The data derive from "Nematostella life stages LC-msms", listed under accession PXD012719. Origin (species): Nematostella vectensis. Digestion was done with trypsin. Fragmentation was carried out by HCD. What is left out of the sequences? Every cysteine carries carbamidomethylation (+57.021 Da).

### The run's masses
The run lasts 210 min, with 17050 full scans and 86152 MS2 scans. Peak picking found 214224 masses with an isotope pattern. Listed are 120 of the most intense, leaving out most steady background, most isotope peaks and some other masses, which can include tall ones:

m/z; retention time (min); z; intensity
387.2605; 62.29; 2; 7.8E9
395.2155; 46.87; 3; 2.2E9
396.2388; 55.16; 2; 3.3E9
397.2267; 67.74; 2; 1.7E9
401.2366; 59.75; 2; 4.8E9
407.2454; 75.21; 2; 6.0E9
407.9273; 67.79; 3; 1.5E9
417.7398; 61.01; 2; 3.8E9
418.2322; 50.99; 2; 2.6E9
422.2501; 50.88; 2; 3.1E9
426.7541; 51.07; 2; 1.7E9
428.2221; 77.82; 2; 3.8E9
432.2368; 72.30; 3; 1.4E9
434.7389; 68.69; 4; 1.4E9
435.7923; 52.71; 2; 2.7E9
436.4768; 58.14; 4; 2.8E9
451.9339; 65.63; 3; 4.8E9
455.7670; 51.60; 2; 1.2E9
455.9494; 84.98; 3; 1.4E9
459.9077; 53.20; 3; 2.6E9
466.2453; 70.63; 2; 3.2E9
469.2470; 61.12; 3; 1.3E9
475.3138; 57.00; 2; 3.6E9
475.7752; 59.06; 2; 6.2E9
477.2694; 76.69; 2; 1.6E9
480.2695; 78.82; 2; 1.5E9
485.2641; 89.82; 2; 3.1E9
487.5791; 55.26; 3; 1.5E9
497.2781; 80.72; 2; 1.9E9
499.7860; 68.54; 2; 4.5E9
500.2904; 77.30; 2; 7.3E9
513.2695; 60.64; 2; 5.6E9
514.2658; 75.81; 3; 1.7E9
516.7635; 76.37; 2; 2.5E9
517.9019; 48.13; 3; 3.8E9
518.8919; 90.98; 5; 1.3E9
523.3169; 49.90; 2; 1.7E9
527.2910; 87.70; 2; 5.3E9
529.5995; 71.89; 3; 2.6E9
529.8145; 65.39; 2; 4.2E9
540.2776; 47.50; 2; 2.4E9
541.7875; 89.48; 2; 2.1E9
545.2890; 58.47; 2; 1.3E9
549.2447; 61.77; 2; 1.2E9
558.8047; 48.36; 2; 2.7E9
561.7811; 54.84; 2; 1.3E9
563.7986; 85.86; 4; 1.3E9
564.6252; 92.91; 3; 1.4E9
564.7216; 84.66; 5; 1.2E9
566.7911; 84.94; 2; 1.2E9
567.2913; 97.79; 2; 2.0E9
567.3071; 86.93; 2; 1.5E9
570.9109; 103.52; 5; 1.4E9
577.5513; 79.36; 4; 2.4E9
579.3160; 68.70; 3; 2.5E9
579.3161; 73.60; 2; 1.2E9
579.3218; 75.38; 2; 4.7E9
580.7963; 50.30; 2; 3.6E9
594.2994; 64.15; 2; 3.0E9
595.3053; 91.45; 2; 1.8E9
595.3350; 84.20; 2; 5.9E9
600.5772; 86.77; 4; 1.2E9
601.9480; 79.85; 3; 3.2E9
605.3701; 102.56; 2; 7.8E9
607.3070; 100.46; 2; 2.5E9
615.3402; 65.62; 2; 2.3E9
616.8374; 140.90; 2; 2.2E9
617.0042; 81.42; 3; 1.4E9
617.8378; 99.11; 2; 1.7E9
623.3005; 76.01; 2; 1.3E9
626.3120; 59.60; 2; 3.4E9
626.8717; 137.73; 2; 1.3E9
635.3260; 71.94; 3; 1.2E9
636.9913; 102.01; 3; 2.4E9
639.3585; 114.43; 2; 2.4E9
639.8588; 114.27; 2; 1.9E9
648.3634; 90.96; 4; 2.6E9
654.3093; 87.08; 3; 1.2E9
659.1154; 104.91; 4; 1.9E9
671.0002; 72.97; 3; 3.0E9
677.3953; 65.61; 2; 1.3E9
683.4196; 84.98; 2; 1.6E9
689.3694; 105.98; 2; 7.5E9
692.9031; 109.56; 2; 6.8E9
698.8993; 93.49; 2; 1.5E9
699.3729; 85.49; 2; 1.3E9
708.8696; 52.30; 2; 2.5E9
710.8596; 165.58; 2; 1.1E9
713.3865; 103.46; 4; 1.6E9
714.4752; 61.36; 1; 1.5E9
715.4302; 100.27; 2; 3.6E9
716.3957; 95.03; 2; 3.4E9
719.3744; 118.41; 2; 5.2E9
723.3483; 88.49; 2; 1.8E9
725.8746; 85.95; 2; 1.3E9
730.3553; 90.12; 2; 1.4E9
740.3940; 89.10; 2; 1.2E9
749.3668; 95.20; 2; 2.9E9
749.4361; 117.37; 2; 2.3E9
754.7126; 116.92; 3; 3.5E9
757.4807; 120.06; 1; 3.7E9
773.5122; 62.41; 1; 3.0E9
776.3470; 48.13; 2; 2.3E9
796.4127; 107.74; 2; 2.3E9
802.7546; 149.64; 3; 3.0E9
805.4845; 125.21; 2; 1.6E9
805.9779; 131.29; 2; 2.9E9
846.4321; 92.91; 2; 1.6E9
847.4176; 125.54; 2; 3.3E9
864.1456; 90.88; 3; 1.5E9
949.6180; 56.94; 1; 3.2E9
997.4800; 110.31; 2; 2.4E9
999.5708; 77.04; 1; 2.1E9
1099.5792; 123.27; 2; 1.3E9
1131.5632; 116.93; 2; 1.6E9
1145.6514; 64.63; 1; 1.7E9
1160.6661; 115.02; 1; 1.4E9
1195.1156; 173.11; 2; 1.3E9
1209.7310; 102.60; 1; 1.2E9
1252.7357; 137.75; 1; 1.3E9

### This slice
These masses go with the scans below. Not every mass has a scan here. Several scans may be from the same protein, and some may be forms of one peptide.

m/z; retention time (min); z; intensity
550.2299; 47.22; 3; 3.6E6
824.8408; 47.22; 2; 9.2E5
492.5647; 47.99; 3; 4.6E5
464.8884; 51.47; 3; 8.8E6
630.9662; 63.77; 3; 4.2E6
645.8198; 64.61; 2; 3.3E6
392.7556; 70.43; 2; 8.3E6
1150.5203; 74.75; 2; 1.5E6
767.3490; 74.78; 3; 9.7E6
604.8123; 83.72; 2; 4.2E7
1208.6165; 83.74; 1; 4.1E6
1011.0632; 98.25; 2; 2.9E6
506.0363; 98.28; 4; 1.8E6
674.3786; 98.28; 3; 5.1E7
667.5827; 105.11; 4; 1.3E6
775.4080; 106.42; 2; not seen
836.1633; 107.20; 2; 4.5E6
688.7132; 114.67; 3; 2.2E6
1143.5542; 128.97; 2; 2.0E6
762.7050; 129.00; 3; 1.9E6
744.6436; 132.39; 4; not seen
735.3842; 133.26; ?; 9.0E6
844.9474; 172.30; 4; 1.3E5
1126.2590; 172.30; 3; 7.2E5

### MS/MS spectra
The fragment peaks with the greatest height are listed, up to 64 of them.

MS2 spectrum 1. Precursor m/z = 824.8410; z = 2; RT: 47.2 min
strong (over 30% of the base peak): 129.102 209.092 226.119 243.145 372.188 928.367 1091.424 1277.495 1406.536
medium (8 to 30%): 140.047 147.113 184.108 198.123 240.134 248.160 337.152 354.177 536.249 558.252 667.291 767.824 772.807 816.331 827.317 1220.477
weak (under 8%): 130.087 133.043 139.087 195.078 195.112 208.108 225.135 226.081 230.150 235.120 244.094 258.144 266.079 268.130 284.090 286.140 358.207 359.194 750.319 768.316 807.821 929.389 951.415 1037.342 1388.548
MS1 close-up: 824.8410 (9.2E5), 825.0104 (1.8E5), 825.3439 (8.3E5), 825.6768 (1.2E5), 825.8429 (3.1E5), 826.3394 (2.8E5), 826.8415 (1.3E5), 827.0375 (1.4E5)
Annotated peaks: 147.113 (y1 +K) | 248.160 (y2 +T) | 536.249 (y4 +CQ) | 667.291 (y5 +M) | 827.317 (y6 +C) | 928.367 (y7 +T) | 1091.424 (y8 +Y) | 1220.477 (y9 +E) | 1277.495 (y10 +G) | 1406.536 (y11 +E) | 767.824 (y12++ +K) | 243.145 (b2 +NK) | 372.188 (b3 +E) | 558.252 (b5 +GE) | 129.102 (y1-H2O) | 130.087 (y1-NH3) | 230.150 (y2-H2O) | 358.207 (y3-H2O) | 359.194 (y3-NH3) | 225.135 (b2-H2O) | 226.119 (b2-NH3) | 354.177 (b3-H2O) | 816.331 (p-NH3++) | 240.134 (KE-H2O internal) | 258.144 (KE internal) | 133.043 (immonium C(cam))
Likeliest peptide: NKEGEYTCMCQTK (0.99)

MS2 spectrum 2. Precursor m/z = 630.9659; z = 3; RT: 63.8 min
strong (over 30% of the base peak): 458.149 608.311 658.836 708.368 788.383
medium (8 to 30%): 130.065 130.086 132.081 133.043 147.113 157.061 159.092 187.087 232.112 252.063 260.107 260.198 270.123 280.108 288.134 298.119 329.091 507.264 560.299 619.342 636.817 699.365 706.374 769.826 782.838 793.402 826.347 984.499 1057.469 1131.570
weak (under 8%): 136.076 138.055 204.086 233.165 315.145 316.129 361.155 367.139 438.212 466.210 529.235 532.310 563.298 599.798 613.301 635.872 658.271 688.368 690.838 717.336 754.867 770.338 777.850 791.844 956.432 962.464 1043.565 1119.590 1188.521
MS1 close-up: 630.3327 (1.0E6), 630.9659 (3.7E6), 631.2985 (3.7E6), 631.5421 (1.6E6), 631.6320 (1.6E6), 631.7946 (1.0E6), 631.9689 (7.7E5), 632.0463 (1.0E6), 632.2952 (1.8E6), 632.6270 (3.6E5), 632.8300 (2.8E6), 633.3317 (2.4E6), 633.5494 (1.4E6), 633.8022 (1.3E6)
Annotated peaks: 147.113 (y1 +K) | 260.198 (y2 +L) | 962.464 (y8) | 608.311 (y10++ +PR) | 658.836 (y11++ +T) | 708.368 (y12++ +V) | 788.383 (y13++ +C) | 316.129 (b2 +EW) | 130.086 (y1-NH3) | 599.798 (y10-NH3++) | 699.365 (y12-H2O++) | 298.119 (b2-H2O) | 458.149 (b3-H2O) | 658.271 (b5-H2O) | 288.134 (a2) | 232.112 (CV-CO internal) | 260.107 (CV internal) | 361.155 (CVT internal) | 133.043 (immonium C(cam)) | 159.092 (immonium W)
Likeliest peptide: EWCVTPRPTSCEQLK (0.99)

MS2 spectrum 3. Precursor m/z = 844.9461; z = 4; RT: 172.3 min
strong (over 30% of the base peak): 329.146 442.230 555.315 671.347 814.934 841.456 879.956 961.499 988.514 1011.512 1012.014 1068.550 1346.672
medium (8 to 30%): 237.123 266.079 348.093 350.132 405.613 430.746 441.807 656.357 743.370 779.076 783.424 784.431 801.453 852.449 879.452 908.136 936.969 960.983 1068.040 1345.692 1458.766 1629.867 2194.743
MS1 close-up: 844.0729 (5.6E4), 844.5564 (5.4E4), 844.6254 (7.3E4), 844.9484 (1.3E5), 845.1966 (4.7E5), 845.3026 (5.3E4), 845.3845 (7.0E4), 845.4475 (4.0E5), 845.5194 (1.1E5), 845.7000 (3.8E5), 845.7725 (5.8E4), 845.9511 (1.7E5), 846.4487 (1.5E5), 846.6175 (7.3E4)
Annotated peaks: 671.347 (y6) | 784.431 (y7 +I) | 841.456 (y8 +G) | 988.514 (y9 +F) | 1345.692 (y12 +DEL) | 1458.766 (y13 +I) | 814.934 (y15++ +GL) | 879.452 (y16++ +E) | 960.983 (y17++ +Y) | 1011.512 (y18++ +T) | 1068.040 (y19++ +L) | 329.146 (b3 +NVD) | 442.230 (b4 +L) | 555.315 (b5 +L) | 656.357 (b6 +T) | 350.132 (YEG internal) | 1012.014 (y18++ isotope) | 1068.550 (y19++ isotope)
Likeliest peptide: NVDLLTPLFTQLTYEGLIDELFGIHNTTAK (0.99)

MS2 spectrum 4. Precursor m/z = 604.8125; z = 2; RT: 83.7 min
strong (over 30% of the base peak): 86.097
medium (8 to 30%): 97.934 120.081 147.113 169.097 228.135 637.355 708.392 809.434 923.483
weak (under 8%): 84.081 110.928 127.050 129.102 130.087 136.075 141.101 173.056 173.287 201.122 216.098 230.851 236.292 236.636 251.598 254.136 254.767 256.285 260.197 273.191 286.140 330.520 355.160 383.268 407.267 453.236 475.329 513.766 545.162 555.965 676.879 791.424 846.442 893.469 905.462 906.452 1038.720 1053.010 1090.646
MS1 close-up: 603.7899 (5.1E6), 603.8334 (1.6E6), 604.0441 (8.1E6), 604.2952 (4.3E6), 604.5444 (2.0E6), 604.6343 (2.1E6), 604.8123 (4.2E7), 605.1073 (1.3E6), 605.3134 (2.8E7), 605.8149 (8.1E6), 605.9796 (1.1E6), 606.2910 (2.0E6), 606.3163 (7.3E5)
Annotated peaks: 147.113 (y1 +K) | 260.197 (y2 +L) | 407.267 (y3 +F) | 637.355 (y5 +TE) | 708.392 (y6 +A) | 809.434 (y7 +T) | 923.483 (y8 +N) | 173.056 (b2 +GD) | 286.140 (b3 +L) | 129.102 (y1-H2O) | 130.087 (y1-NH3) | 791.424 (y7-H2O) | 906.452 (y8-NH3) | 453.236 (y8-H2O++) | 216.098 (NT internal) | 228.135 (LN internal) | 84.081 (immonium K-NH3) | 86.097 (immonium L/I) | 120.081 (immonium F)
Likeliest peptide: GDLNTATEFLK (0.99)

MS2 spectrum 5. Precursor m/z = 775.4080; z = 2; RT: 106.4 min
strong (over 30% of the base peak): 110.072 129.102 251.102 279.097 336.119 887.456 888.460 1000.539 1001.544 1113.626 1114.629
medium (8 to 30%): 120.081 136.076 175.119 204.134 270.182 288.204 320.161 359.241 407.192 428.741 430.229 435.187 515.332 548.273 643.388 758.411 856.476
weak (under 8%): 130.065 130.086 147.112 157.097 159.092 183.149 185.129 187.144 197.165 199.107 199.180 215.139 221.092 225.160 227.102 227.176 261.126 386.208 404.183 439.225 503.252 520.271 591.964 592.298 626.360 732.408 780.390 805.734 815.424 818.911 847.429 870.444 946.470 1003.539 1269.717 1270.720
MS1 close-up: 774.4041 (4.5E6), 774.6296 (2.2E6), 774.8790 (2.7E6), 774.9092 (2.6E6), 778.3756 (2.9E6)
Annotated peaks: no ion series assigned
Likeliest peptide: no confident match

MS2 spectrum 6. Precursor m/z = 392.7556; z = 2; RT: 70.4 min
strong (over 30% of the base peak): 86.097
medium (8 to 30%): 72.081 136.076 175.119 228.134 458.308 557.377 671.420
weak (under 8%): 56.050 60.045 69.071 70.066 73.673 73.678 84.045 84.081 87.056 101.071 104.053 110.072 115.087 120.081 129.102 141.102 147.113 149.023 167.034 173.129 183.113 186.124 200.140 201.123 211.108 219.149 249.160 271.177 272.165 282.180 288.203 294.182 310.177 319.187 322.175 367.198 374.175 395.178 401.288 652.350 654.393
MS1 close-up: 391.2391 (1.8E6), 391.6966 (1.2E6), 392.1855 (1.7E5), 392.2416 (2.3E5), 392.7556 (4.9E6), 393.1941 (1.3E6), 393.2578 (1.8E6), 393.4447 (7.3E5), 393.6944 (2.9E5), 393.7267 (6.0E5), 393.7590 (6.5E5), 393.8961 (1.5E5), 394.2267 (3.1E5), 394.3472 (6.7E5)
Annotated peaks: 175.119 (y1 +R) | 288.203 (y2 +L) | 401.288 (y3 +L) | 458.308 (y4 +G) | 557.377 (y5 +V) | 671.420 (y6 +N) | 228.134 (b2 +IN) | 271.177 (y2-NH3) | 654.393 (y6-NH3) | 211.108 (b2-NH3) | 310.177 (b3-NH3) | 367.198 (b4-NH3) | 200.140 (a2) | 72.081 (immonium V) | 86.097 (immonium L/I) | 87.056 (immonium N)
Likeliest peptide: INVGLLR (0.99)

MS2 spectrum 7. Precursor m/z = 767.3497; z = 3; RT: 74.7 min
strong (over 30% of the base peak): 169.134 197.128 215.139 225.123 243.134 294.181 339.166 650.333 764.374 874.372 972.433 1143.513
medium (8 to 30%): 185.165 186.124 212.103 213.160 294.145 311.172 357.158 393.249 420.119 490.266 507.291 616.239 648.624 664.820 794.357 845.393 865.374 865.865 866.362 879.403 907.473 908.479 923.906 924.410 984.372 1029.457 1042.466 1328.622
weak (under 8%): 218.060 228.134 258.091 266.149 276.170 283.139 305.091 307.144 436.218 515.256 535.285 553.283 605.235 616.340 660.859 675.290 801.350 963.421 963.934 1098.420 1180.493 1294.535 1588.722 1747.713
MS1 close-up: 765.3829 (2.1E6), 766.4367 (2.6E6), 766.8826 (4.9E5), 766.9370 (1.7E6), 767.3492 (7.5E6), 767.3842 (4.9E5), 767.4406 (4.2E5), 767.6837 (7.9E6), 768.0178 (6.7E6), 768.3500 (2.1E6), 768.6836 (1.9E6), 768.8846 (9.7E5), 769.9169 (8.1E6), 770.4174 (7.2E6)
Annotated peaks: 294.181 (y2 +FK) | 393.249 (y3 +V) | 197.128 (y3++) | 553.283 (y4 +C) | 650.333 (y5 +P) | 764.374 (y6 +N) | 879.403 (y7 +D) | 1042.466 (y8 +Y) | 1143.513 (y9 +T) | 1328.622 (y11 +GK) | 664.820 (y11++) | 794.357 (y14++ +GSD) | 923.906 (y16++ +VC) | 972.433 (y17++ +P) | 648.624 (y17+++) | 1029.457 (y18++ +N) | 243.134 (b2 +EL) | 276.170 (y2-H2O) | 963.421 (y17-H2O++) | 225.123 (b2-H2O) | 339.166 (b3-H2O) | 436.218 (b4-H2O) | 535.285 (b5-H2O) | 865.374 (b16-H2O++) | 865.865 (b16-NH3++) | 215.139 (a2) | 186.124 (GK internal) | 212.103 (NP internal) | 218.060 (CG internal) | 228.134 (LN internal) | 258.091 (PC internal) | 305.091 (CGS internal) | 311.172 (NPV internal) | 357.158 (PVC internal) | 420.119 (CGSD internal) | 616.239 (PVCGSD internal) | 866.362 (b16-NH3++ isotope) | 924.410 (y16++ isotope)
Likeliest peptide: ELNPVCGSDGKTYDNPCVFK (0.99)

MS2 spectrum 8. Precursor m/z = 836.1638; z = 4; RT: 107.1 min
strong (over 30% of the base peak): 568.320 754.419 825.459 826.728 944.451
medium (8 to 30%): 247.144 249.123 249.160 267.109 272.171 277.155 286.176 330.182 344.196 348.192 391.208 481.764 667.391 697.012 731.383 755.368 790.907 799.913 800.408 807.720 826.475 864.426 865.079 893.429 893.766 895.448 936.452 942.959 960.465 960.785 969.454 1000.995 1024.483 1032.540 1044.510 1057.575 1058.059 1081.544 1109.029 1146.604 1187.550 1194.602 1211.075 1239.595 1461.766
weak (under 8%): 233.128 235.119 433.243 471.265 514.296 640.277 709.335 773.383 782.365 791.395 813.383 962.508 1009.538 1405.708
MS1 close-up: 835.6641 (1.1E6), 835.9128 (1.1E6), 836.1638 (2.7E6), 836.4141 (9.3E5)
Annotated peaks: 471.265 (y4) | 568.320 (y5 +P) | 667.391 (y6 +V) | 754.419 (y7 +S) | 825.459 (y8 +A) | 962.508 (y9 +H) | 481.764 (y9++) | 1194.602 (y11 +MT) | 1461.766 (y14 +PAV) | 731.383 (y14++) | 799.913 (y15++ +H) | 864.426 (y16++ +E) | 944.451 (y17++ +C) | 1000.995 (y18++ +L) | 1044.510 (y19++ +S) | 1109.029 (y20++ +E) | 1211.075 (y22++ +GF) | 807.720 (y22+++) | 1239.595 (y23++ +G) | 826.728 (y23+++) | 893.429 (y25+++ +SL) | 936.452 (y26+++ +E) | 247.144 (b2 +VF) | 348.192 (b3 +T) | 790.907 (y15-H2O++) | 791.395 (y15-NH3++) | 330.182 (b3-H2O) | 514.296 (b5-H2O) | 235.119 (HP internal) | 249.123 (FT internal) | 267.109 (EH internal) | 286.176 (TLA internal) | 433.243 (FTLA internal) | 800.408 (y15++ isotope) | 893.766 (y25+++ isotope)
Likeliest peptide: VFTLAESLGGFESLCEHPAVMTHASVPPAQR via the M+3 peak (0.99)

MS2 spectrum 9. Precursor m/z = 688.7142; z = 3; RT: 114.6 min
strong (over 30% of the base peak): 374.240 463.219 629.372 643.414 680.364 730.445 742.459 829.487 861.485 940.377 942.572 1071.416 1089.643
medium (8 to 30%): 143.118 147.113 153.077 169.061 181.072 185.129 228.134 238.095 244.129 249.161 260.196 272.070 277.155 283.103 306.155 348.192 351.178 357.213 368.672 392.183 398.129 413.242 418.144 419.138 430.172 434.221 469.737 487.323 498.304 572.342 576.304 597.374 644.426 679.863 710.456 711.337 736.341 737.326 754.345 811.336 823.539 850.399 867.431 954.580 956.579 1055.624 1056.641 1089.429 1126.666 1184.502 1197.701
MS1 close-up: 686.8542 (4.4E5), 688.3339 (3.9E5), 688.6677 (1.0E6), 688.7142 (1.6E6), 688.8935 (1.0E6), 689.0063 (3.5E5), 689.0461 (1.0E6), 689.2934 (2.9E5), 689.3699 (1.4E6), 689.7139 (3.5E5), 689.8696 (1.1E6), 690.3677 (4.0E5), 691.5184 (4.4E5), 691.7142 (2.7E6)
Annotated peaks: 147.113 (y1 +K) | 260.196 (y2 +L) | 498.304 (y4 +HT) | 597.374 (y5 +V) | 710.456 (y6 +L) | 823.539 (y7 +L) | 954.580 (y8 +M) | 1055.624 (y9 +T) | 1126.666 (y10 +A) | 1197.701 (y11 +A) | 181.072 (b1 +[Carbamyl]-H) | 238.095 (b2 +G) | 351.178 (b3 +I) | 754.345 (b8) | 867.431 (b9 +L) | 434.221 (b9++) | 469.737 (b10++ +A) | 736.341 (b8-H2O) | 368.672 (b8-H2O++) | 153.077 (a1) | 244.129 (AAT internal) | 357.213 (LAAT internal)
Likeliest peptide: [Carbamyl]-HGIATSSGLAATMLLVHTLK (0.85) / something else (0.15)

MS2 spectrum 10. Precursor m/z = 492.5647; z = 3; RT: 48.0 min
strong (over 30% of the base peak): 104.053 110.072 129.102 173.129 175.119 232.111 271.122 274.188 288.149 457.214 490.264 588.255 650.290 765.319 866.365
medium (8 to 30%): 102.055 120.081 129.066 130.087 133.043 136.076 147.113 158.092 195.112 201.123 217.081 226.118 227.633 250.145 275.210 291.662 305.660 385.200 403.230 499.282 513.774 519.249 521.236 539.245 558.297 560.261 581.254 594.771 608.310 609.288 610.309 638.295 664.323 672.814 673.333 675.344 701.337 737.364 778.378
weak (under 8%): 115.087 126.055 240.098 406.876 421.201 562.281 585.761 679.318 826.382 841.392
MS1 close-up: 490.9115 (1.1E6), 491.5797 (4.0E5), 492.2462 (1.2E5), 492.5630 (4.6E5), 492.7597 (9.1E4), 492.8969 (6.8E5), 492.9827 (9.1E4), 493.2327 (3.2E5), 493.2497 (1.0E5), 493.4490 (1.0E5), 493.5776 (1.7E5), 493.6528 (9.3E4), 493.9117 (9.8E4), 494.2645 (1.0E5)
Annotated peaks: 175.119 (y1 +R) | 274.188 (y2 +V) | 403.230 (y3 +E) | 490.264 (y4 +S) | 650.290 (y5 +C) | 765.319 (y6 +D) | 866.365 (y7 +T) | 594.771 (y10++ +PPQ) | 672.814 (y11++ +R) | 288.149 (b2 +MR) | 385.200 (b3 +P) | 610.309 (b5 +PQ) | 305.660 (b5++) | 826.382 (b7 +TD) | 158.092 (y1-NH3) | 585.761 (y10-H2O++) | 271.122 (b2-NH3) | 195.112 (PP internal) | 217.081 (TD internal) | 226.118 (PQ internal) | 539.245 (PPQTD internal) | 102.055 (immonium E) | 104.053 (immonium M) | 133.043 (immonium C(cam))
Likeliest peptide: MRPPQTDCSEVR (0.99)

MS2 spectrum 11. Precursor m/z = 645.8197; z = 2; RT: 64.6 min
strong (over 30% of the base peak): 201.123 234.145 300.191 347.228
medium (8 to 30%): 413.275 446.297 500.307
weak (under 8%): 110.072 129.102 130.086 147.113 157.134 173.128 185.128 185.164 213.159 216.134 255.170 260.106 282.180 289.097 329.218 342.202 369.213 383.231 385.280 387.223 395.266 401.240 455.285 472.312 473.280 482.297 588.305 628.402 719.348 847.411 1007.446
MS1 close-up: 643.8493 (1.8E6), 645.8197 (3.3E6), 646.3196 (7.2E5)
Annotated peaks: 473.280 (y4) | 588.305 (y5 +N[Deamidated]) | 719.348 (y6 +M) | 847.411 (y7 +Q) | 1007.446 (y8 +C) | 185.128 (b2 +IA) | 157.134 (a2)
Likeliest peptide: IAVCQMN[Deamidated]GQLR (0.85) / something else (0.15)

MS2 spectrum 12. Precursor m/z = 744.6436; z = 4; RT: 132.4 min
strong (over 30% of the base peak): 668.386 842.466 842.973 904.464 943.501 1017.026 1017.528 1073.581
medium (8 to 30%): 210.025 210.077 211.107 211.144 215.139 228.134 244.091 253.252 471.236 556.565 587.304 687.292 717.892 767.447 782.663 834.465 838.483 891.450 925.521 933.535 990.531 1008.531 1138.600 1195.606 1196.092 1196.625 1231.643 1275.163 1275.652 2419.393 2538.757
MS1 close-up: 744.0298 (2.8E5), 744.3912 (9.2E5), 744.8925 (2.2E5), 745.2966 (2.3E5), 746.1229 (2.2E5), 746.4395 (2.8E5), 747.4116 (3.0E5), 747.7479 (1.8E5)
Annotated peaks: 668.386 (y6) | 767.447 (y7 +V) | 838.483 (y8 +A) | 925.521 (y9 +S) | 842.466 (y15++) | 943.501 (y17++ +SD) | 1017.026 (y18++ +F) | 1073.581 (y19++ +L) | 1195.606 (y21++ +DE) | 1231.643 (b23++) | 1008.531 (y18-NH3++) | 228.134 (LN internal) | 842.973 (y15++ isotope) | 1017.528 (y18++ isotope)
Likeliest peptide: VVLNSADELFSDIRDLNFSAVGVHLSR via the M+2 peak (0.90)

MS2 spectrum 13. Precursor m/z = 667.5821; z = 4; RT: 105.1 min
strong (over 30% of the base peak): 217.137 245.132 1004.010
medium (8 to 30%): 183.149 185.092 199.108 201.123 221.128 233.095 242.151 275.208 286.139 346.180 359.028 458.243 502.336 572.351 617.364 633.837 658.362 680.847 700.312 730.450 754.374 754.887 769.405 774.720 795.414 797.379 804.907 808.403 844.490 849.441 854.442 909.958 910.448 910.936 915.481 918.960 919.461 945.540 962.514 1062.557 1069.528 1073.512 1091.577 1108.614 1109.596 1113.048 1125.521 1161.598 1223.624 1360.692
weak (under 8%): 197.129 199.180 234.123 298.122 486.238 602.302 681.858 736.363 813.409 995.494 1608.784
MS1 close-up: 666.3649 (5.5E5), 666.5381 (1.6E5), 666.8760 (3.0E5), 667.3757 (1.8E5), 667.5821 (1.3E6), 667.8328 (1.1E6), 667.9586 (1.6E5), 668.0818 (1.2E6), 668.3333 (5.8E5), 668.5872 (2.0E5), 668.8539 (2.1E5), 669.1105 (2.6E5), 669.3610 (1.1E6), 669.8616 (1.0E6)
Annotated peaks: 275.208 (y2 +KK) | 502.336 (y4 +NL) | 617.364 (y5 +D) | 730.450 (y6 +L) | 844.490 (y7 +N) | 945.540 (y8 +T) | 1108.614 (y9 +Y) | 1223.624 (y10 +D) | 1360.692 (y11 +H) | 680.847 (y11++) | 754.374 (y12++ +F) | 1608.784 (y13 +T) | 804.907 (y13++) | 854.442 (y14++ +V) | 918.960 (y15++ +E) | 1004.010 (y17++ +GI) | 1069.528 (y18++ +M) | 1113.048 (y19++ +S) | 774.720 (y20+++ +P) | 808.403 (y21+++ +T) | 245.132 (b2 +IM) | 346.180 (b3 +T) | 1091.577 (y9-NH3) | 909.958 (y15-H2O++) | 910.448 (y15-NH3++) | 995.494 (y17-NH3++) | 700.312 (b7-H2O) | 813.409 (b8-H2O) | 217.137 (a2) | 185.092 (PS internal) | 199.108 (TP internal) | 201.123 (VT internal) | 233.095 (MT internal) | 286.139 (TPS internal) | 486.238 (PSMGI internal) | 919.461 (y15++ isotope)
Likeliest peptide: IMTPSMGIEVTFHDYTNLDNLKK (0.99)

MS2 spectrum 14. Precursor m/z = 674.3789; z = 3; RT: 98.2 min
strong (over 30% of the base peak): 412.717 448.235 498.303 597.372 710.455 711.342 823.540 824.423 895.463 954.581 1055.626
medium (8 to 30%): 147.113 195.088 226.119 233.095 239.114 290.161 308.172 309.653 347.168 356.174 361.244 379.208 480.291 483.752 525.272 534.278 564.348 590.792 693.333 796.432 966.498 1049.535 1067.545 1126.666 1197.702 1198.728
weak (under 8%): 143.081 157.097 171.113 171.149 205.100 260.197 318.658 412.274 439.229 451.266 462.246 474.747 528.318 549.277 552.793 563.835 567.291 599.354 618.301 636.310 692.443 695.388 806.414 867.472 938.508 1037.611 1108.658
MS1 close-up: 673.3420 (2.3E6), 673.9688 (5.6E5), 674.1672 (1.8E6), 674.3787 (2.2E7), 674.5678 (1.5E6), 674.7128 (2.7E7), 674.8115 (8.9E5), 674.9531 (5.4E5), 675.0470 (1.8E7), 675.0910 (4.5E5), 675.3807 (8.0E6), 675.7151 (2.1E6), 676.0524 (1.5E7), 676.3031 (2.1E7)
Against scan 9, this peptide measures about 43.01 Da lighter. Recurring here: scan 9's y4, y5, y6, y7, y8, y9, y10 and y11. Moved by the same mass, divided by the ion's charge: scan 9's b2 to 195.088, b3 to 308.172, b8 to 711.342, b9 to 824.423, b9++ to 412.717.
Annotated peaks: 147.113 (y1 +K) | 260.197 (y2 +L) | 361.244 (y3 +T) | 498.303 (y4 +H) | 597.372 (y5 +V) | 710.455 (y6 +L) | 823.540 (y7 +L) | 412.274 (y7++) | 954.581 (y8 +M) | 1055.626 (y9 +T) | 528.318 (y9++) | 1126.666 (y10 +A) | 563.835 (y10++) | 1197.702 (y11 +A) | 599.354 (y11++) | 195.088 (b2 +HG) | 308.172 (b3 +I) | 379.208 (b4 +A) | 567.291 (b6 +TS) | 711.342 (b8 +SG) | 356.174 (b8++) | 824.423 (b9 +L) | 412.717 (b9++) | 895.463 (b10 +A) | 448.235 (b10++) | 966.498 (b11 +A) | 483.752 (b11++) | 1067.545 (b12 +T) | 534.278 (b12++) | 480.291 (y4-H2O) | 692.443 (y6-H2O) | 1037.611 (y9-H2O) | 1108.658 (y10-H2O) | 290.161 (b3-H2O) | 462.246 (b5-H2O) | 549.277 (b6-H2O) | 636.310 (b7-H2O) | 318.658 (b7-H2O++) | 693.333 (b8-H2O) | 347.168 (b8-H2O++) | 806.414 (b9-H2O) | 439.229 (b10-H2O++) | 474.747 (b11-H2O++) | 1049.535 (b12-H2O) | 525.272 (b12-H2O++) | 590.792 (b13-H2O++) | 796.432 (a9) | 867.472 (a10) | 938.508 (a11) | 143.081 (AA internal) | 171.113 (GI internal) | 205.100 (TM-CO internal) | 233.095 (TM internal) | 239.114 (HT internal) | 451.266 (LVHT internal)
Likeliest peptide: HGIATSSGLAATMLLVHTLK (0.99)

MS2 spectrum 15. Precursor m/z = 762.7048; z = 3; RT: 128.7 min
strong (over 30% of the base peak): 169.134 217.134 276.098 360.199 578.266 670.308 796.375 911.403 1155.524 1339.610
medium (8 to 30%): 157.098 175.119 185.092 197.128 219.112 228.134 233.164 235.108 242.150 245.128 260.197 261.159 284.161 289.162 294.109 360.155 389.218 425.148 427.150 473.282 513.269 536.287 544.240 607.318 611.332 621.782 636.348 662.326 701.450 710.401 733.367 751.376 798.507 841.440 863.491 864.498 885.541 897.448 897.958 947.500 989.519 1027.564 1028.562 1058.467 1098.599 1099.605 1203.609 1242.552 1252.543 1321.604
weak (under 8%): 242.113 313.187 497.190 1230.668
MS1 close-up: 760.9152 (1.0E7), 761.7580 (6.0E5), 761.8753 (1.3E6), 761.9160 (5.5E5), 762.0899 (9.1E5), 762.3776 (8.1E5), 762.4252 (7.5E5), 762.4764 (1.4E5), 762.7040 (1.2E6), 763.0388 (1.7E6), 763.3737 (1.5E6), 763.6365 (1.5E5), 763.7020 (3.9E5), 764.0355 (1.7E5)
Annotated peaks: 175.119 (y1 +R) | 289.162 (y2 +N) | 360.199 (y3 +A) | 473.282 (y4 +L) | 636.348 (y5 +Y) | 796.375 (y6 +C) | 911.403 (y7 +D) | 1058.467 (y8 +F) | 1155.524 (y9 +P) | 578.266 (y9++) | 1242.552 (y10 +S) | 621.782 (y10++) | 1339.610 (y11 +P) | 670.308 (y11++) | 261.159 (b2 +FL) | 389.218 (b3 +Q) | 536.287 (b4 +F) | 607.318 (b5 +A) | 751.376 (b7 +SG) | 947.500 (b9 +PV) | 1321.604 (y11-H2O) | 733.367 (b7-H2O) | 233.164 (a2) | 157.098 (PS-CO internal) | 169.134 (PV-CO internal) | 185.092 (PS internal) | 197.128 (PV internal) | 217.134 (PF-CO internal) | 219.112 (FA internal) | 242.113 (SGP internal) | 242.150 (LQ internal) | 245.128 (PF internal) | 284.161 (VPS internal) | 360.155 (PFD internal) | 544.240 (PSPFD internal)
Likeliest peptide: FLQFASGPVPSPFDCYLANR (0.99)

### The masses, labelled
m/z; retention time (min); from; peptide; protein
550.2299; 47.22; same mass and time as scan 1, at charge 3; NKEGEYTCMCQTK; Kazal-like domain-containing protein (A7S1Y8)
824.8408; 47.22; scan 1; NKEGEYTCMCQTK; Kazal-like domain-containing protein (A7S1Y8)
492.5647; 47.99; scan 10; MRPPQTDCSEVR; Kazal-like domain-containing protein (A7S1Y8)
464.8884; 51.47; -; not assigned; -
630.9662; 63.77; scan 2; EWCVTPRPTSCEQLK; Kazal-like domain-containing protein (A7S1Y8)
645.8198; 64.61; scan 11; IAVCQMN[Deamidated]GQLR; Kazal-like domain-containing protein (A7S1Y8)
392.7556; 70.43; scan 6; INVGLLR; Vacuolar protein sorting-associated protein 33A (A7RWL2)
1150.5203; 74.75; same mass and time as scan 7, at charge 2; ELNPVCGSDGKTYDNPCVFK; Kazal-like domain-containing protein (A7S1Y8)
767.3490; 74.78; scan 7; ELNPVCGSDGKTYDNPCVFK; Kazal-like domain-containing protein (A7S1Y8)
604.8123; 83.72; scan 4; GDLNTATEFLK; cystathionine gamma-lyase (A7S143)
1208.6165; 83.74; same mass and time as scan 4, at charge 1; GDLNTATEFLK; cystathionine gamma-lyase (A7S143)
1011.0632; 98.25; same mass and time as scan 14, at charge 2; HGIATSSGLAATMLLVHTLK; cystathionine gamma-lyase (A7S143)
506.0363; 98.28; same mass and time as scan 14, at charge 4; HGIATSSGLAATMLLVHTLK; cystathionine gamma-lyase (A7S143)
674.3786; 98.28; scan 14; HGIATSSGLAATMLLVHTLK; cystathionine gamma-lyase (A7S143)
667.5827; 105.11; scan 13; IMTPSMGIEVTFHDYTNLDNLKK; cystathionine gamma-lyase (A7S143)
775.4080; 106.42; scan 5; not assigned; -
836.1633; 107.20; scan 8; VFTLAESLGGFESLCEHPAVMTHASVPPAQR via the M+3 peak; cystathionine gamma-lyase (A7S143)
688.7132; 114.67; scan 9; [Carbamyl]-HGIATSSGLAATMLLVHTLK; cystathionine gamma-lyase (A7S143)
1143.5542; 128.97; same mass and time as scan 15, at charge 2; FLQFASGPVPSPFDCYLANR; cystathionine gamma-lyase (A7S143)
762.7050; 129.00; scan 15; FLQFASGPVPSPFDCYLANR; cystathionine gamma-lyase (A7S143)
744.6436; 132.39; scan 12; VVLNSADELFSDIRDLNFSAVGVHLSR via the M+2 peak; Vacuolar protein sorting-associated protein 33A (A7RWL2)
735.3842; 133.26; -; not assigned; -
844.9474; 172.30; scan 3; NVDLLTPLFTQLTYEGLIDELFGIHNTTAK; Vacuolar protein sorting-associated protein 33A (A7RWL2)
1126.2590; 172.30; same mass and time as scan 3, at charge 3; NVDLLTPLFTQLTYEGLIDELFGIHNTTAK; Vacuolar protein sorting-associated protein 33A (A7RWL2)

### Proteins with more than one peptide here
- Scans 1, 2, 7, 10 and 11: 5 peptides of Kazal-like domain-containing protein (NEMVEDRAFT_v1g205537, A7S1Y8). These scans cover residues 187-206, 257-267, 352-363, 404-418 and 480-492 of its 541 residues.
- Scans 3, 6 and 12: 3 peptides of Vacuolar protein sorting-associated protein 33A (NEMVEDRAFT_v1g95934, A7RWL2). These scans cover residues 15-21, 214-243 and 270-296 of its 589 residues.
- Scans 4, 8, 9, 13, 14 and 15: 5 peptides of cystathionine gamma-lyase (NEMVEDRAFT_v1g184363, A7S143). These scans cover residues 80-99, 121-143, 236-255, 318-328 and 332-362 of its 400 residues.